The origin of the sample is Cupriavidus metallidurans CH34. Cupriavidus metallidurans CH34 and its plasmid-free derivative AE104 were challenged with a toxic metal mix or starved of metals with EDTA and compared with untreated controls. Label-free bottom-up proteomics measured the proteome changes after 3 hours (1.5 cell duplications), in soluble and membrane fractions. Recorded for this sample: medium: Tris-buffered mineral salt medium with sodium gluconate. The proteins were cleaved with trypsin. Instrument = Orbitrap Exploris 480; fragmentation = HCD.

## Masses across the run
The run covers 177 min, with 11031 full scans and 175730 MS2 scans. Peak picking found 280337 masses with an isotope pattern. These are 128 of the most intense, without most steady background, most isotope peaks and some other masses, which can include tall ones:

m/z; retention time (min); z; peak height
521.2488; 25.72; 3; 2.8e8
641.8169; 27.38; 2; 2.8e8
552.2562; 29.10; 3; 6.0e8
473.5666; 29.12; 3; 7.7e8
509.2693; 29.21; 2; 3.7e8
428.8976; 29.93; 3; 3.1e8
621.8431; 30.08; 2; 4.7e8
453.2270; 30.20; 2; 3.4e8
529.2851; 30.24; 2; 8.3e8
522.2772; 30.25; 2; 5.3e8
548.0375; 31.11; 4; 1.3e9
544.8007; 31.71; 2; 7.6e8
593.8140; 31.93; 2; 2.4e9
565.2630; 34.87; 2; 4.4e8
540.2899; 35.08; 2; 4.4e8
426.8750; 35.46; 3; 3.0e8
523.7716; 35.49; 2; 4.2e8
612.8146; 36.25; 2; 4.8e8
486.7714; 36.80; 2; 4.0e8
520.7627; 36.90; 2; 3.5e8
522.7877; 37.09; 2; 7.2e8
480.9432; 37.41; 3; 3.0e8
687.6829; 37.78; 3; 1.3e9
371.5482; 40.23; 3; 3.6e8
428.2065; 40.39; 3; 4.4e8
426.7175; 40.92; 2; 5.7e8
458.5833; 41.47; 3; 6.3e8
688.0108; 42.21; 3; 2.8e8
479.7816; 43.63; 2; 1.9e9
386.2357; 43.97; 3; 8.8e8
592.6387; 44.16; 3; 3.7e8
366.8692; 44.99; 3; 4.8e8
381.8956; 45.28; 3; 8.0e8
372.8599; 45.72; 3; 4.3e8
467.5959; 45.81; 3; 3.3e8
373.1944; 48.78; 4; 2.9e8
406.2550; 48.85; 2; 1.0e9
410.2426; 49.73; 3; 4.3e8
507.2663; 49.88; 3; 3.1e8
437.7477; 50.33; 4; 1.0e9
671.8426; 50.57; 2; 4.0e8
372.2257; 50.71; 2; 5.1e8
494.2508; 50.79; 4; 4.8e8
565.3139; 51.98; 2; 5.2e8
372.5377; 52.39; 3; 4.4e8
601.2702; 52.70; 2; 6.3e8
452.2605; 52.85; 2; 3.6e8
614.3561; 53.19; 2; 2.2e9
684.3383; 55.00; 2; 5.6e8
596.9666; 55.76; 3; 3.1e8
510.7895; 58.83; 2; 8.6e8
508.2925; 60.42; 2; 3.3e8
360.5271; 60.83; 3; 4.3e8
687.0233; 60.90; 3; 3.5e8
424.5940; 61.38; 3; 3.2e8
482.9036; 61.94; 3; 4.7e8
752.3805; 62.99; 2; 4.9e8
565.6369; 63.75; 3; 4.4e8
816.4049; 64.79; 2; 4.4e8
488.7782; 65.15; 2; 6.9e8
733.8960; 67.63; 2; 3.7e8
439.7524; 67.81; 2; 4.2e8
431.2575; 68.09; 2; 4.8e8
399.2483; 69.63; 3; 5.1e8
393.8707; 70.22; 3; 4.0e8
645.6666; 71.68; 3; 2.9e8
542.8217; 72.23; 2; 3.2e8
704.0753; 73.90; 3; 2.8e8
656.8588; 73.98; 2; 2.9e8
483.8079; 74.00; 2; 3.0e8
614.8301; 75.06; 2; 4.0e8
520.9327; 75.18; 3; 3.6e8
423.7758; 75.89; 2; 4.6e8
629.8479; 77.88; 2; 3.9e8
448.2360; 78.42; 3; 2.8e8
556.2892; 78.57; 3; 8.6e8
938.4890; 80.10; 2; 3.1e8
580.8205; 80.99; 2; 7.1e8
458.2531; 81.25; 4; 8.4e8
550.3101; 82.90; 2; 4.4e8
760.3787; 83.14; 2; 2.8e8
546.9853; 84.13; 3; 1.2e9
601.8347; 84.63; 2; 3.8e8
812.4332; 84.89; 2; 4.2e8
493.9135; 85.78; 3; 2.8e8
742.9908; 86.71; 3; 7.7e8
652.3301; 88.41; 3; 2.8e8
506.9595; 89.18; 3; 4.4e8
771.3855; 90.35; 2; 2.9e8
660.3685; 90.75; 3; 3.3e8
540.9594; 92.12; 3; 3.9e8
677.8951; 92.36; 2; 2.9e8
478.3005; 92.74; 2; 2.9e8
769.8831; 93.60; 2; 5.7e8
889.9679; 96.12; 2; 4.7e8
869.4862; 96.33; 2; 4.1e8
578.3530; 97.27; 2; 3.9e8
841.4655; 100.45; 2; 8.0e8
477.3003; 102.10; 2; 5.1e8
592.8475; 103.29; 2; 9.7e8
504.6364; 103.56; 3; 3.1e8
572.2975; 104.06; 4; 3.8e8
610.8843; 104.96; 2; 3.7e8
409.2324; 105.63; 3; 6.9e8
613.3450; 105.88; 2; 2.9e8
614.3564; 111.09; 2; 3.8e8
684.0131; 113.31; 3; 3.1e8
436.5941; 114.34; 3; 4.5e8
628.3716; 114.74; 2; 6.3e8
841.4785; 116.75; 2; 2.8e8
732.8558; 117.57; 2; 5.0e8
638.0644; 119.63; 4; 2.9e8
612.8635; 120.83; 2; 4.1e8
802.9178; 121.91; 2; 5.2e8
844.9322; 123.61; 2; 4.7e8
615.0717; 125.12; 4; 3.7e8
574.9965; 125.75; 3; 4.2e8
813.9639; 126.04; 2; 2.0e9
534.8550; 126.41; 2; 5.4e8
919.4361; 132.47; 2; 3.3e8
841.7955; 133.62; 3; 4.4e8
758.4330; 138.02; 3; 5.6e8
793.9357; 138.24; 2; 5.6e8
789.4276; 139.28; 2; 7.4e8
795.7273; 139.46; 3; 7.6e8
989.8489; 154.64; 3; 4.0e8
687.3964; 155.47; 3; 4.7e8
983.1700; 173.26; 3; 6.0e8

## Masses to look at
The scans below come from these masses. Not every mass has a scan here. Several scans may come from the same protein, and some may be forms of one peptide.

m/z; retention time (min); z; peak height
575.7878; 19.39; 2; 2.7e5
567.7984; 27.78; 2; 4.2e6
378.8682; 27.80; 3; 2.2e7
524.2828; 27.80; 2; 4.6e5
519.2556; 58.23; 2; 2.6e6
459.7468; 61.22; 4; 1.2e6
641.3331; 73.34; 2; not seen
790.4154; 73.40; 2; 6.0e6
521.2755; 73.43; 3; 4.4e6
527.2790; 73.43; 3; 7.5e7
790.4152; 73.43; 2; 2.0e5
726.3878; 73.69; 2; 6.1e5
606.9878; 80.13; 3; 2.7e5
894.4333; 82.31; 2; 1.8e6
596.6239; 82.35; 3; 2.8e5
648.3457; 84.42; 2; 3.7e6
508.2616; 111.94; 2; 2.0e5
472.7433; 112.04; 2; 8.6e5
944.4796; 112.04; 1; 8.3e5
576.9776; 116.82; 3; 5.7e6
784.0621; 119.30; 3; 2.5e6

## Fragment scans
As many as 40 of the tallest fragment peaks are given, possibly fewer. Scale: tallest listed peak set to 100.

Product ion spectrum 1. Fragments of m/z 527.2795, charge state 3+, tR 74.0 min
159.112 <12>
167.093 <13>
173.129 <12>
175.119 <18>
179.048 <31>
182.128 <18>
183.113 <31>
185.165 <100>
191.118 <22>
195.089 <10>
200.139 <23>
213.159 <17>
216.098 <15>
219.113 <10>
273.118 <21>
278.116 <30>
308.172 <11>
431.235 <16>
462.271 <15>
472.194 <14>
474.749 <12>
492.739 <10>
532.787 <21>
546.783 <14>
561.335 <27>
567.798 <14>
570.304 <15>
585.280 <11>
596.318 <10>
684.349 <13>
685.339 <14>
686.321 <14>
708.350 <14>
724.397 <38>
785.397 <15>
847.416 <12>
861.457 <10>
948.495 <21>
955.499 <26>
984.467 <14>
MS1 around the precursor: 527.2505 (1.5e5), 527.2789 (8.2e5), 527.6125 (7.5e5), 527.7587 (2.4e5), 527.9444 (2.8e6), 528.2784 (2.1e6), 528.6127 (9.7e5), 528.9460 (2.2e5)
Marked peaks: {"y1+ +R": 175.119, "y4+ +STV": 462.271, "y5+ +V": 561.335, "y6+ +Y": 724.397, "y7+ +H": 861.457, "y7++": 431.235, "y8+ +S": 948.495, "y8++": 474.749, "y10++ +SV": 567.798, "a2+": 200.139}
Potential peptides:
1. QVAFSVSHYVSTVR (99%)

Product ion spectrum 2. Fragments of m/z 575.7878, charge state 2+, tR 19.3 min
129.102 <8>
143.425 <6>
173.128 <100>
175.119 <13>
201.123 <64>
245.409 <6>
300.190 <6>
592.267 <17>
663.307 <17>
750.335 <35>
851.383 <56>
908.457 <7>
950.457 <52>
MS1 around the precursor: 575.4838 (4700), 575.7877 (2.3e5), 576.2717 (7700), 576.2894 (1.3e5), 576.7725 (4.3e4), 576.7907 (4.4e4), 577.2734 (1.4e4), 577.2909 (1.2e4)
Marked peaks: {"y1+ +R": 175.119, "y6+": 592.267, "y7+ +A": 663.307, "y8+ +S": 750.335, "y9+ +T": 851.383, "y10+ +V": 950.457, "b2+ +TV": 201.123, "b3+ +V": 300.190, "a2+": 173.128}
Potential peptides:
1. TVVTSAGSTGDR (99%)

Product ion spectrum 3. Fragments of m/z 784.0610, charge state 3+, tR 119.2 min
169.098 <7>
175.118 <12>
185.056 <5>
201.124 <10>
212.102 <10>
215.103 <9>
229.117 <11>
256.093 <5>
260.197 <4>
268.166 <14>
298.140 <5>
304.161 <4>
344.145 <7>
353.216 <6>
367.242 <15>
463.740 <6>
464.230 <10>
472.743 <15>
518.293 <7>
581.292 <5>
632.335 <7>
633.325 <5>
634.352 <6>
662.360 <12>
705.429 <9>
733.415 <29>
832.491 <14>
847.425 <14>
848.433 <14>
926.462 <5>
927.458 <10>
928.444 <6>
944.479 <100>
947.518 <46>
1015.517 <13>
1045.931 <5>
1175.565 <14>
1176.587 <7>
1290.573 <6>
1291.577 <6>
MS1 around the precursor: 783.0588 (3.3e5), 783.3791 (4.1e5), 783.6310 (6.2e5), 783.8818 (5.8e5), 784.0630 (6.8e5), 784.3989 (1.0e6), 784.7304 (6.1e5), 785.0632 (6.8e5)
Marked peaks: {"y1+ +R": 175.118, "y2+ +E": 304.161, "y4+ +TL": 518.293, "y5+ +N": 632.335, "y7+ +NT": 847.425, "y8+ +P": 944.479, "y8++": 472.743, "y9+ +A": 1015.517, "y11+ +DC(+57.02)": 1290.573, "b3+ +VPA": 268.166, "b9+": 832.491, "b10+ +D": 947.518, "y8-H2O+": 926.462, "y8-NH3+": 927.458, "y8-H2O++": 463.740, "y8-NH3++": 464.230, "PA internal": 169.098, "DL-CO internal": 201.124, "PN internal": 212.102, "VD internal": 215.103, "DL internal": 229.117, "DLD internal": 344.145, "y7+ isotope": 848.433, "y11+ isotope": 1291.577}
Potential peptides:
1. VPAVVN(-17.03)GLVDLDC(+57.02)APNTNTLER (70%)

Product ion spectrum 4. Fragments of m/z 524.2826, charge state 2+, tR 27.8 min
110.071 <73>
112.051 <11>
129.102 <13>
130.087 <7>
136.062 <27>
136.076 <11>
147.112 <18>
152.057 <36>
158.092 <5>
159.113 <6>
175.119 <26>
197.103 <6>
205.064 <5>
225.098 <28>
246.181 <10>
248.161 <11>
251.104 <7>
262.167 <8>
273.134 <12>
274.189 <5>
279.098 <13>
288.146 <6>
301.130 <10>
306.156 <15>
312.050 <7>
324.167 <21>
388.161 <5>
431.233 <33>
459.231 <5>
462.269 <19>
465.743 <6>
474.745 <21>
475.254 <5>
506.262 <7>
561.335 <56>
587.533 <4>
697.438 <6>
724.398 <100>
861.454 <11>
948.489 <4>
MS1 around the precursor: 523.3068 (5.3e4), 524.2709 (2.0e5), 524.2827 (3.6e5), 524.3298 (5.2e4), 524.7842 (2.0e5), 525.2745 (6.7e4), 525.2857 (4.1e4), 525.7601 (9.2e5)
Relative to scan 1, the neutral mass is about 532.27 Da lighter. The peaks in common include that scan's y1+, y4+, y5+, y6+, y7+, y7++, y8+ and y8++.
Marked peaks: {"y1+ +R": 175.119, "y2+ +V": 274.189, "y4+ +ST": 462.269, "y5+ +V": 561.335, "y6+ +Y": 724.398, "y7+ +H": 861.454, "y7++": 431.233, "y8+ +S": 948.489, "y8++": 474.745, "b3+ +VSH": 324.167, "y1-NH3+": 158.092, "y8-H2O++": 465.743, "b3-H2O+": 306.156, "a2+": 159.113, "SH-CO internal": 197.103, "SH internal": 225.098, "HY-CO internal": 273.134, "HY internal": 301.130, "SHY internal": 388.161, "immonium H": 110.071, "immonium Y": 136.076}
Potential peptides:
1. VSHYVSTVR (99%)

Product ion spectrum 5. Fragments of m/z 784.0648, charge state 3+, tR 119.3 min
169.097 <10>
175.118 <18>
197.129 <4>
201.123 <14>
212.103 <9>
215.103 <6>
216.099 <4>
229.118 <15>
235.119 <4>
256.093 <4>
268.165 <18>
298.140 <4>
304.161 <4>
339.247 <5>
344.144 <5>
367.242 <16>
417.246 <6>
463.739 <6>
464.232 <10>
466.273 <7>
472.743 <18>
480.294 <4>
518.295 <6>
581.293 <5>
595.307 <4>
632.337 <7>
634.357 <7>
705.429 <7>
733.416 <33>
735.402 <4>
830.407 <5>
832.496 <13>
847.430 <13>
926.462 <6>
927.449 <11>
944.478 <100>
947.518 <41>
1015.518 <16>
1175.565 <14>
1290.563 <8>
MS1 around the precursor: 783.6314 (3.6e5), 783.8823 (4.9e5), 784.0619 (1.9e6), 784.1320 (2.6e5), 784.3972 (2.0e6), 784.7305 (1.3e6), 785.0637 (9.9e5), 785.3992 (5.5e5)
Marked peaks: {"y1+ +R": 175.118, "y2+ +E": 304.161, "y3+ +L": 417.246, "y4+ +T": 518.295, "y5+ +N": 632.337, "y7+ +NT": 847.430, "y8+ +P": 944.478, "y8++": 472.743, "y9+ +A": 1015.518, "y11+ +DC(+57.02)": 1290.563, "b2+ +VP": 197.129, "b3+ +A": 268.165, "b8+": 733.416, "b9+ +V": 832.496, "b10+ +D": 947.518, "y7-NH3+": 830.407, "y8-H2O+": 926.462, "y8-NH3+": 927.449, "y8-H2O++": 463.739, "y8-NH3++": 464.232, "a8+": 705.429, "PA internal": 169.097, "DL-CO internal": 201.123, "PN internal": 212.103, "VD internal": 215.103, "NT internal": 216.099, "DL internal": 229.118, "DLD internal": 344.144}
Potential peptides:
1. VPAVVN(-17.03)GLVDLDC(+57.02)APNTNTLER (70%)

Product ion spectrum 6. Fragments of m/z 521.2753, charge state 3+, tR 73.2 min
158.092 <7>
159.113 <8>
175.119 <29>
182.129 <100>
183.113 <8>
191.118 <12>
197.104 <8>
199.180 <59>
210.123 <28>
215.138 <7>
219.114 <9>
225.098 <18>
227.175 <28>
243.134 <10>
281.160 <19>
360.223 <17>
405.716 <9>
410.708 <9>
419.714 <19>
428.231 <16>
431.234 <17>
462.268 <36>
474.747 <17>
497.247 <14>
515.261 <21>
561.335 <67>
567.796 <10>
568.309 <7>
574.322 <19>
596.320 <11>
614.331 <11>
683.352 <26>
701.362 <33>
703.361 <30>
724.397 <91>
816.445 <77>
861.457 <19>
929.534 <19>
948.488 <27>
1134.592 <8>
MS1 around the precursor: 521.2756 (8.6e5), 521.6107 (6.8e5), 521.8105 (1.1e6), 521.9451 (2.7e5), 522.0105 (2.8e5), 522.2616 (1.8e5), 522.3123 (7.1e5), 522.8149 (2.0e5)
Marked peaks: no assignments
Potential peptides: no peptide assigned

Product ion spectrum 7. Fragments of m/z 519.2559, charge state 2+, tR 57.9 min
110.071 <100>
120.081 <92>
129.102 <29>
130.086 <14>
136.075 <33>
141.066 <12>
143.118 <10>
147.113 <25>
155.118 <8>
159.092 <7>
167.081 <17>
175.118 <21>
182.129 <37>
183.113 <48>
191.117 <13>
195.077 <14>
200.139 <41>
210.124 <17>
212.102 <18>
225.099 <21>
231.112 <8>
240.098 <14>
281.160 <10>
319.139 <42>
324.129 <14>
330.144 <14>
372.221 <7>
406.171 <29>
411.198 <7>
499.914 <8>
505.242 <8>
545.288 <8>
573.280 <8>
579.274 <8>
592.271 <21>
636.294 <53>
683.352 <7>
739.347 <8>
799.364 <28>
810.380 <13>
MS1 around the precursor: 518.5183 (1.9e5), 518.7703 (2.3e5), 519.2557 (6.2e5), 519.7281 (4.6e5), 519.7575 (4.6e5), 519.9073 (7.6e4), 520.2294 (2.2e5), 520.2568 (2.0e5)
Marked peaks: {"y2+ +HY": 319.139, "y3+ +S": 406.171, "y4+ +V": 505.242, "y5+ +S": 592.271, "y6+ +F": 739.347, "y7+ +A": 810.380, "b2-H2O+": 210.124, "b3-H2O+": 281.160, "a2+": 200.139, "SH internal": 225.099, "SVSH internal": 411.198, "immonium H": 110.071, "immonium F": 120.081, "immonium Y": 136.075}
Potential peptides:
1. QVAFSVSHY (99%)

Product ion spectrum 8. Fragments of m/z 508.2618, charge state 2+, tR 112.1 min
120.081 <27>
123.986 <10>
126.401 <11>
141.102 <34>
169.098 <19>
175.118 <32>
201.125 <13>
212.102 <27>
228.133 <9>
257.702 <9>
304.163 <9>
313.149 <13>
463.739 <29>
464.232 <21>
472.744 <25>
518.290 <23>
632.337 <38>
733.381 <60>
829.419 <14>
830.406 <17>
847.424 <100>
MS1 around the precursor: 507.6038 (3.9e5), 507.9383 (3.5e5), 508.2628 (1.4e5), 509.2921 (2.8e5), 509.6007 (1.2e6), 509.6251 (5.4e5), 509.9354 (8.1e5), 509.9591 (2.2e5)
Marked peaks: {"y1+ +R": 175.118, "y2+ +E": 304.163, "y4+ +TL": 518.290, "y5+ +N": 632.337, "y6+ +T": 733.381, "y7+ +N": 847.424, "y8++ +P": 472.744, "b2+ +AP": 169.098, "y7-H2O+": 829.419, "y7-NH3+": 830.406, "y8-H2O++": 463.739, "y8-NH3++": 464.232, "a2+": 141.102, "PN internal": 212.102, "PNT internal": 313.149}
Potential peptides:
1. APNTNTLER (99%)

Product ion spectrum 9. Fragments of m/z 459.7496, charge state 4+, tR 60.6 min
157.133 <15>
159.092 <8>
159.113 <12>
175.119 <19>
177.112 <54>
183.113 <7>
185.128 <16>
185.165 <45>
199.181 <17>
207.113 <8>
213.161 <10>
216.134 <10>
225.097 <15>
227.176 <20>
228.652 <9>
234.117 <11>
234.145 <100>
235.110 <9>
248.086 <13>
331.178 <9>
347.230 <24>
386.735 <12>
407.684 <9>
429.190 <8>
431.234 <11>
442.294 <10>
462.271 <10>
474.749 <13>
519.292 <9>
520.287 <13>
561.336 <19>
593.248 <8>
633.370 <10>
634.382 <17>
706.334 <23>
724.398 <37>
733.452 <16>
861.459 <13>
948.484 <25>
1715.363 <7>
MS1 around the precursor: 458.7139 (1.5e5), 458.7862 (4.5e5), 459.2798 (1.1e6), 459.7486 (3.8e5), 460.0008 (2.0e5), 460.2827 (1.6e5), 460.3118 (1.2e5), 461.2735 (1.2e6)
Compared with scan 1, the neutral mass is about 256.15 Da heavier. Recurring here: that scan's y1+, y4+, y5+, y6+, y7+, y7++, y8+ and y8++.
Marked peaks: {"y1+ +R": 175.119, "y4+ +STV": 462.271, "y5+ +V": 561.336, "y6+ +Y": 724.398, "y7+ +H": 861.459, "y7++": 431.234, "y8+ +S": 948.484, "y8++": 474.749}
Potential peptides:
1. QKQVAFSVSHYVSTVR (90%)

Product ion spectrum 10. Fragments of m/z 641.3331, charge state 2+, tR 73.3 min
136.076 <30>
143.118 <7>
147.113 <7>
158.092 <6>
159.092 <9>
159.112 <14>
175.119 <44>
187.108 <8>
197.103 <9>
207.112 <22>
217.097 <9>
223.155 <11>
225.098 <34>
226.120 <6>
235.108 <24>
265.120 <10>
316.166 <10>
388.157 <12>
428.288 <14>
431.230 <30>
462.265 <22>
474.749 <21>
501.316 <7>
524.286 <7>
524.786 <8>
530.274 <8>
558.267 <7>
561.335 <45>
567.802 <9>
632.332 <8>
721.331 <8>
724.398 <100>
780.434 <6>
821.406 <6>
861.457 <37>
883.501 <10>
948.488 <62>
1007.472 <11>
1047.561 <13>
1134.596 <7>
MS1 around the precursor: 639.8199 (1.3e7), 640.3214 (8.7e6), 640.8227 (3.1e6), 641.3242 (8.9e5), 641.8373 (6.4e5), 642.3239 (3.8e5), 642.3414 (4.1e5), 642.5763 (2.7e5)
Against scan 4, the neutral mass is about 234.10 Da heavier. The peaks in common include scan 4's y1+, y4+, y5+, y6+, y7+, y7++, y8+ and y8++. Shifted by that mass: that scan's b3+ to 558.267 (b5+ here).
Marked peaks: {"y1+ +R": 175.119, "y4+ +STV": 462.265, "y5+ +V": 561.335, "y6+ +Y": 724.398, "y7+ +H": 861.457, "y7++": 431.230, "y8+ +S": 948.488, "y8++": 474.749, "y9+ +V": 1047.561, "y9++": 524.286, "y10+ +S": 1134.596, "y10++": 567.802, "b2+ +FS": 235.108, "b5+ +VSH": 558.267, "b6+ +Y": 721.331, "y1-NH3+": 158.092, "b2-H2O+": 217.097, "b3-H2O+": 316.166, "a2+": 207.112, "a5+": 530.274, "p-H2O++": 632.332, "SV-CO internal": 159.112, "SV internal": 187.108, "SH-CO internal": 197.103, "SH internal": 225.098, "immonium Y": 136.076, "y9++ isotope": 524.786}
Potential peptides:
1. FSVSHYVSTVR (99%)

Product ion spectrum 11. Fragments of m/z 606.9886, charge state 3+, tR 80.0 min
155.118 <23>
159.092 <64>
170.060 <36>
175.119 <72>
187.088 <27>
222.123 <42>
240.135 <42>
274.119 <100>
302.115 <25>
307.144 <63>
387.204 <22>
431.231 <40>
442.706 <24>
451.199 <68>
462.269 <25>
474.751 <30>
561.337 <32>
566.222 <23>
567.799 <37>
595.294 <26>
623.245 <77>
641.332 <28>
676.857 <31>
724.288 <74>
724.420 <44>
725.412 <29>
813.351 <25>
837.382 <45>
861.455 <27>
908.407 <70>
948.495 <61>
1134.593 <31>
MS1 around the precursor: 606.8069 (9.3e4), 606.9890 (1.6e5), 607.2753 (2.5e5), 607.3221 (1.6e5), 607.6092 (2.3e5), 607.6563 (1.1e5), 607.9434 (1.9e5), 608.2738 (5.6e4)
Compared with scan 9, this peptide measures about 17.03 Da lighter. The peaks in common include that scan's y1+, y4+, y5+, y7+, y7++, y8+ and y8++.
Marked peaks: {"y1+ +R": 175.119, "y4+ +STV": 462.269, "y5+ +V": 561.337, "y7+ +HY": 861.455, "y7++": 431.231, "y8+ +S": 948.495, "y8++": 474.751, "y10+ +SV": 1134.593, "y10++": 567.799, "y11++ +F": 641.332, "y12++ +A": 676.857, "b2+ +(-17.03)-QK": 240.135, "b2-H2O+": 222.123}
Potential peptides:
1. (-17.03)-QKQVAFSVSHYVSTVR (99%)

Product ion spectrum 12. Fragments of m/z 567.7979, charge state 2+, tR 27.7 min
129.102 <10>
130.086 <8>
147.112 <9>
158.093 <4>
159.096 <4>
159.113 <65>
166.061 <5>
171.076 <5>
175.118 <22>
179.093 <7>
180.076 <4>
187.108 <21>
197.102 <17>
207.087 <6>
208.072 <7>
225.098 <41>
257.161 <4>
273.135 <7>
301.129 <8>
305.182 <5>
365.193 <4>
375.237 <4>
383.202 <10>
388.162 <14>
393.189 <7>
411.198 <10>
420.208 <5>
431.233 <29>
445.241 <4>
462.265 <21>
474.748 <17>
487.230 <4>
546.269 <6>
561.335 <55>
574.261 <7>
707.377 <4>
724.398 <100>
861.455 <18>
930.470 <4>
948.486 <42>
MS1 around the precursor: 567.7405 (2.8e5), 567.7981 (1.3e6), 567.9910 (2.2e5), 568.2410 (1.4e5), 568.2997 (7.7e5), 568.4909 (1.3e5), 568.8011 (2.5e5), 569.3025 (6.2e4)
Against scan 4, this peptide measures about 87.03 Da heavier. The two peak together, so the shorter may have broken off the longer in the ion source. The peaks in common include scan 4's y1+, y4+, y5+, y6+, y7+, y7++, y8+ and y8++. Moved by the same mass: that scan's b3+ to 411.198 (b4+ here).
Marked peaks: {"y1+ +R": 175.118, "y3+ +TV": 375.237, "y4+ +S": 462.265, "y5+ +V": 561.335, "y6+ +Y": 724.398, "y7+ +H": 861.455, "y7++": 431.233, "y8+ +S": 948.486, "y8++": 474.748, "b2+ +SV": 187.108, "b4+ +SH": 411.198, "b5+ +Y": 574.261, "y1-NH3+": 158.093, "y2-NH3+": 257.161, "y4-NH3+": 445.241, "y6-NH3+": 707.377, "y8-H2O+": 930.470, "b4-H2O+": 393.189, "a2+": 159.113, "a4+": 383.202, "a5+": 546.269, "SH-CO internal": 197.102, "SH-H2O internal": 207.087, "SH internal": 225.098, "HY-CO internal": 273.135, "HY internal": 301.129, "SHY internal": 388.162, "VSHY internal": 487.230}
Potential peptides:
1. SVSHYVSTVR (99%)

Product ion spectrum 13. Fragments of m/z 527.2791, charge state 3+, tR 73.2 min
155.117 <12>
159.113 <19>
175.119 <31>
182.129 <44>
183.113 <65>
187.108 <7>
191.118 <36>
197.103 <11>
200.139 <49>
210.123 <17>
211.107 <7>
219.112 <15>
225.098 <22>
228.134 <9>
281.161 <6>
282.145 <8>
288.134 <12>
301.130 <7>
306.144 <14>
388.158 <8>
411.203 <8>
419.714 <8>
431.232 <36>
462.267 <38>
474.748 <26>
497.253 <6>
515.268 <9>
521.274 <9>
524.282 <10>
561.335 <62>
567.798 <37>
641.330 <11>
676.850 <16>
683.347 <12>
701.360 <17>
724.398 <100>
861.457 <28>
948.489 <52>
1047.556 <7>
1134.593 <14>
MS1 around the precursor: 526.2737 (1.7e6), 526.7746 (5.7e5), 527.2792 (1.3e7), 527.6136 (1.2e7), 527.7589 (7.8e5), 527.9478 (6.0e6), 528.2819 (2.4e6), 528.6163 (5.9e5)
The same precursor as scan 1. Recurring here: that scan's y4+, y5+, y6+, y7+, y7++, y8+, y8++ and y10++.
Marked peaks: {"y1+ +R": 175.119, "y4+ +STV": 462.267, "y5+ +V": 561.335, "y6+ +Y": 724.398, "y7+ +H": 861.457, "y7++": 431.232, "y8+ +S": 948.489, "y8++": 474.748, "y9+ +V": 1047.556, "y9++": 524.282, "y10+ +S": 1134.593, "y10++": 567.798, "y11++ +F": 641.330, "y12++ +A": 676.850, "b2+ +QV": 228.134, "b2-H2O+": 210.123, "b2-NH3+": 211.107, "b3-H2O+": 281.161, "b3-NH3+": 282.145, "b7-H2O+": 701.360, "b8-H2O++": 419.714, "a2+": 200.139, "p-H2O+++": 521.274, "SV-CO internal": 159.113, "SV internal": 187.108, "AF-CO internal": 191.118, "SH-CO internal": 197.103, "AF internal": 219.112, "SH internal": 225.098, "AFS-H2O internal": 288.134, "HY internal": 301.130, "AFS internal": 306.144, "SHY internal": 388.158}
Potential peptides:
1. QVAFSVSHYVSTVR (99%)

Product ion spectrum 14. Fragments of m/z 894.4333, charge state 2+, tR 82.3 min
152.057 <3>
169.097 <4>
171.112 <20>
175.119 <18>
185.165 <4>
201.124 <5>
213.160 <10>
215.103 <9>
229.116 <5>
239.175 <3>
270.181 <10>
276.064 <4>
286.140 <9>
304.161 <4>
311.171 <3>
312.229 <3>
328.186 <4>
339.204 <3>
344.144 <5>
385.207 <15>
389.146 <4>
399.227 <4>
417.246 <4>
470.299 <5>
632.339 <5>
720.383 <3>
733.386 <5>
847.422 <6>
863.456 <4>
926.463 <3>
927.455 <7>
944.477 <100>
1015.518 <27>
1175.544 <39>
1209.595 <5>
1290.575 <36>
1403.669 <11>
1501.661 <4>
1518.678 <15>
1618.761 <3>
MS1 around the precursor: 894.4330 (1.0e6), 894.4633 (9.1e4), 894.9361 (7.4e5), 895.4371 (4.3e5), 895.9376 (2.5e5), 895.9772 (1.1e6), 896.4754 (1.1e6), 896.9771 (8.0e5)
Compared with scan 8, the neutral mass is about 772.34 Da heavier. Shared peaks include that scan's y1+, y2+, y5+, y6+ and y7+.
Marked peaks: {"y1+ +R": 175.119, "y2+ +E": 304.161, "y3+ +L": 417.246, "y5+ +NT": 632.339, "y6+ +T": 733.386, "y7+ +N": 847.422, "y8+ +P": 944.477, "y9+ +A": 1015.518, "y10+ +C(+57.02)": 1175.544, "y11+ +D": 1290.575, "y12+ +L": 1403.669, "y13+ +D": 1518.678, "b2+ +GL": 171.112, "b3+ +V": 270.181, "b4+ +D": 385.207, "y8-H2O+": 926.463, "y8-NH3+": 927.455, "y13-NH3+": 1501.661, "AP internal": 169.097, "LV-CO internal": 185.165, "DL-CO internal": 201.124, "LV internal": 213.160, "VD internal": 215.103, "DL internal": 229.116, "DC(+57.02) internal": 276.064, "LVD internal": 328.186, "DLD internal": 344.144, "LDC(+57.02) internal": 389.146}
Potential peptides:
1. GLVDLDC(+57.02)APNTNTLER (99%)

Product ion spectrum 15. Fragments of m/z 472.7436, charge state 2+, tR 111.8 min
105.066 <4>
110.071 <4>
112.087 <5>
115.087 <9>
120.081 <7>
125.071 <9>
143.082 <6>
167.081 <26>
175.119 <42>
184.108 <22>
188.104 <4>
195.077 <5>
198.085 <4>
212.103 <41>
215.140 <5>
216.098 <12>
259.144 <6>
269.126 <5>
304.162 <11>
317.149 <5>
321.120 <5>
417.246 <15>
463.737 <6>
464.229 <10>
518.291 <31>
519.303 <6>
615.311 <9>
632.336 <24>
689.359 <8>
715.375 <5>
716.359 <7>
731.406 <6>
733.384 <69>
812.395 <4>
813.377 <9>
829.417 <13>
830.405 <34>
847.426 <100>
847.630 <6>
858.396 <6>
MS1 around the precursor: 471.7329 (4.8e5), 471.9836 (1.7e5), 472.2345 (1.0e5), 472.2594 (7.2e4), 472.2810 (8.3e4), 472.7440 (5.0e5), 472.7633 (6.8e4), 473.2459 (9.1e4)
Compared with scan 8, this peptide measures about 71.04 Da lighter. Recurring here: that scan's y1+, y2+, y4+, y5+, y6+ and y7+.
Marked peaks: {"y1+ +R": 175.119, "y2+ +E": 304.162, "y3+ +L": 417.246, "y4+ +T": 518.291, "y5+ +N": 632.336, "y6+ +T": 733.384, "y7+ +N": 847.426, "b2+ +PN": 212.103, "y5-NH3+": 615.311, "y6-H2O+": 715.375, "y6-NH3+": 716.359, "y7-H2O+": 829.417, "y7-NH3+": 830.405, "b2-NH3+": 195.077, "a2+": 184.108, "p-H2O++": 463.737, "p-NH3++": 464.229, "NT-CO internal": 188.104, "NT-H2O internal": 198.085, "TL internal": 215.140, "NT internal": 216.098, "immonium R-NH3": 112.087}
Potential peptides:
1. PNTNTLER (99%)

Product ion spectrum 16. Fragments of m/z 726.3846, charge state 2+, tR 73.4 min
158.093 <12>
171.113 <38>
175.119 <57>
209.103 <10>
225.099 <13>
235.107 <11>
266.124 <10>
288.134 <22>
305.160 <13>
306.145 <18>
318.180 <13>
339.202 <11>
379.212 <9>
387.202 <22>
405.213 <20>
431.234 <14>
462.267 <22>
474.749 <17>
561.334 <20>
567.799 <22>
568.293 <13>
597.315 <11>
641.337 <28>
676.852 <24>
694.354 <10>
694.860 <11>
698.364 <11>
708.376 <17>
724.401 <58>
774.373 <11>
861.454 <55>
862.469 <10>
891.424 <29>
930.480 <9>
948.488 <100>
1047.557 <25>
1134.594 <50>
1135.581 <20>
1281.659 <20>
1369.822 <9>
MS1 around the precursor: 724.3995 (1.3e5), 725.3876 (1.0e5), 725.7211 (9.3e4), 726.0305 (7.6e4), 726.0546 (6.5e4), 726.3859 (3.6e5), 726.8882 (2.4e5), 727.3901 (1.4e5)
Compared with scan 13, the neutral mass is about 128.06 Da lighter. Recurring here: that scan's y7++, y8+, y8++, y9+, y10+, y10++, y11++ and y12++.
Marked peaks: {"y1+ +R": 175.119, "y4+ +STV": 462.267, "y5+ +V": 561.334, "y6+ +Y": 724.401, "y7+ +H": 861.454, "y7++": 431.234, "y8+ +S": 948.488, "y8++": 474.749, "y9+ +V": 1047.557, "y10+ +S": 1134.594, "y10++": 567.799, "y11+ +F": 1281.659, "y11++": 641.337, "y12++ +A": 676.852, "b2+ +VA": 171.113, "b3+ +F": 318.180, "b4+ +S": 405.213, "b8+": 891.424, "y1-NH3+": 158.093, "y8-H2O+": 930.480, "b4-H2O+": 387.202, "SH internal": 225.099, "FS internal": 235.107, "AFS-H2O internal": 288.134, "AFS internal": 306.145}
Potential peptides:
1. VAFSVSHYVSTVR (99%)

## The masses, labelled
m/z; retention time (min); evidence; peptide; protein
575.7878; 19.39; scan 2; TVVTSAGSTGDR; gltI
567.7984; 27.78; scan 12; SVSHYVSTVR; gltI
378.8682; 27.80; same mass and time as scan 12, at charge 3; SVSHYVSTVR; gltI
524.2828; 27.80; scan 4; VSHYVSTVR; gltI
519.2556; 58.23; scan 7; QVAFSVSHY; gltI
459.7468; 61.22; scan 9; QKQVAFSVSHYVSTVR; gltI
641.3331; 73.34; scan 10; FSVSHYVSTVR; gltI
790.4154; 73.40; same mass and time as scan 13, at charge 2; QVAFSVSHYVSTVR; gltI
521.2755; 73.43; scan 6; not assigned; -
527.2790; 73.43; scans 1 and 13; QVAFSVSHYVSTVR; gltI
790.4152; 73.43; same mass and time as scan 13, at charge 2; QVAFSVSHYVSTVR; gltI
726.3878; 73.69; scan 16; VAFSVSHYVSTVR; gltI
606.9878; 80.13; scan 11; (-17.03)-QKQVAFSVSHYVSTVR; gltI
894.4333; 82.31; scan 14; GLVDLDC(+57.02)APNTNTLER; gltI
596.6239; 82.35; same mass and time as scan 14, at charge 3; GLVDLDC(+57.02)APNTNTLER; gltI
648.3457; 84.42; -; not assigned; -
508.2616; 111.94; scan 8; APNTNTLER; gltI
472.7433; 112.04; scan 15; PNTNTLER; gltI
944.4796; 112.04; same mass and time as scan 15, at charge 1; PNTNTLER; gltI
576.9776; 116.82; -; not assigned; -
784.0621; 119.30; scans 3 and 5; VPAVVN(-17.03)GLVDLDC(+57.02)APNTNTLER (uncertain); gltI, if the peptide is right

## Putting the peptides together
- Scans 1, 2, 4, 7, 8, 9, 10, 11, 12, 13, 14, 15 and 16: 11 peptides of Glutamate/aspartate transport protein (ABC superfamily, peri_bind) high affinity periplasmic solute-binding protein (gltI, Q1LEI1). These scans cover residues 109-140 and 159-170 of its 304 residues. Scans 3 and 5 may belong here too.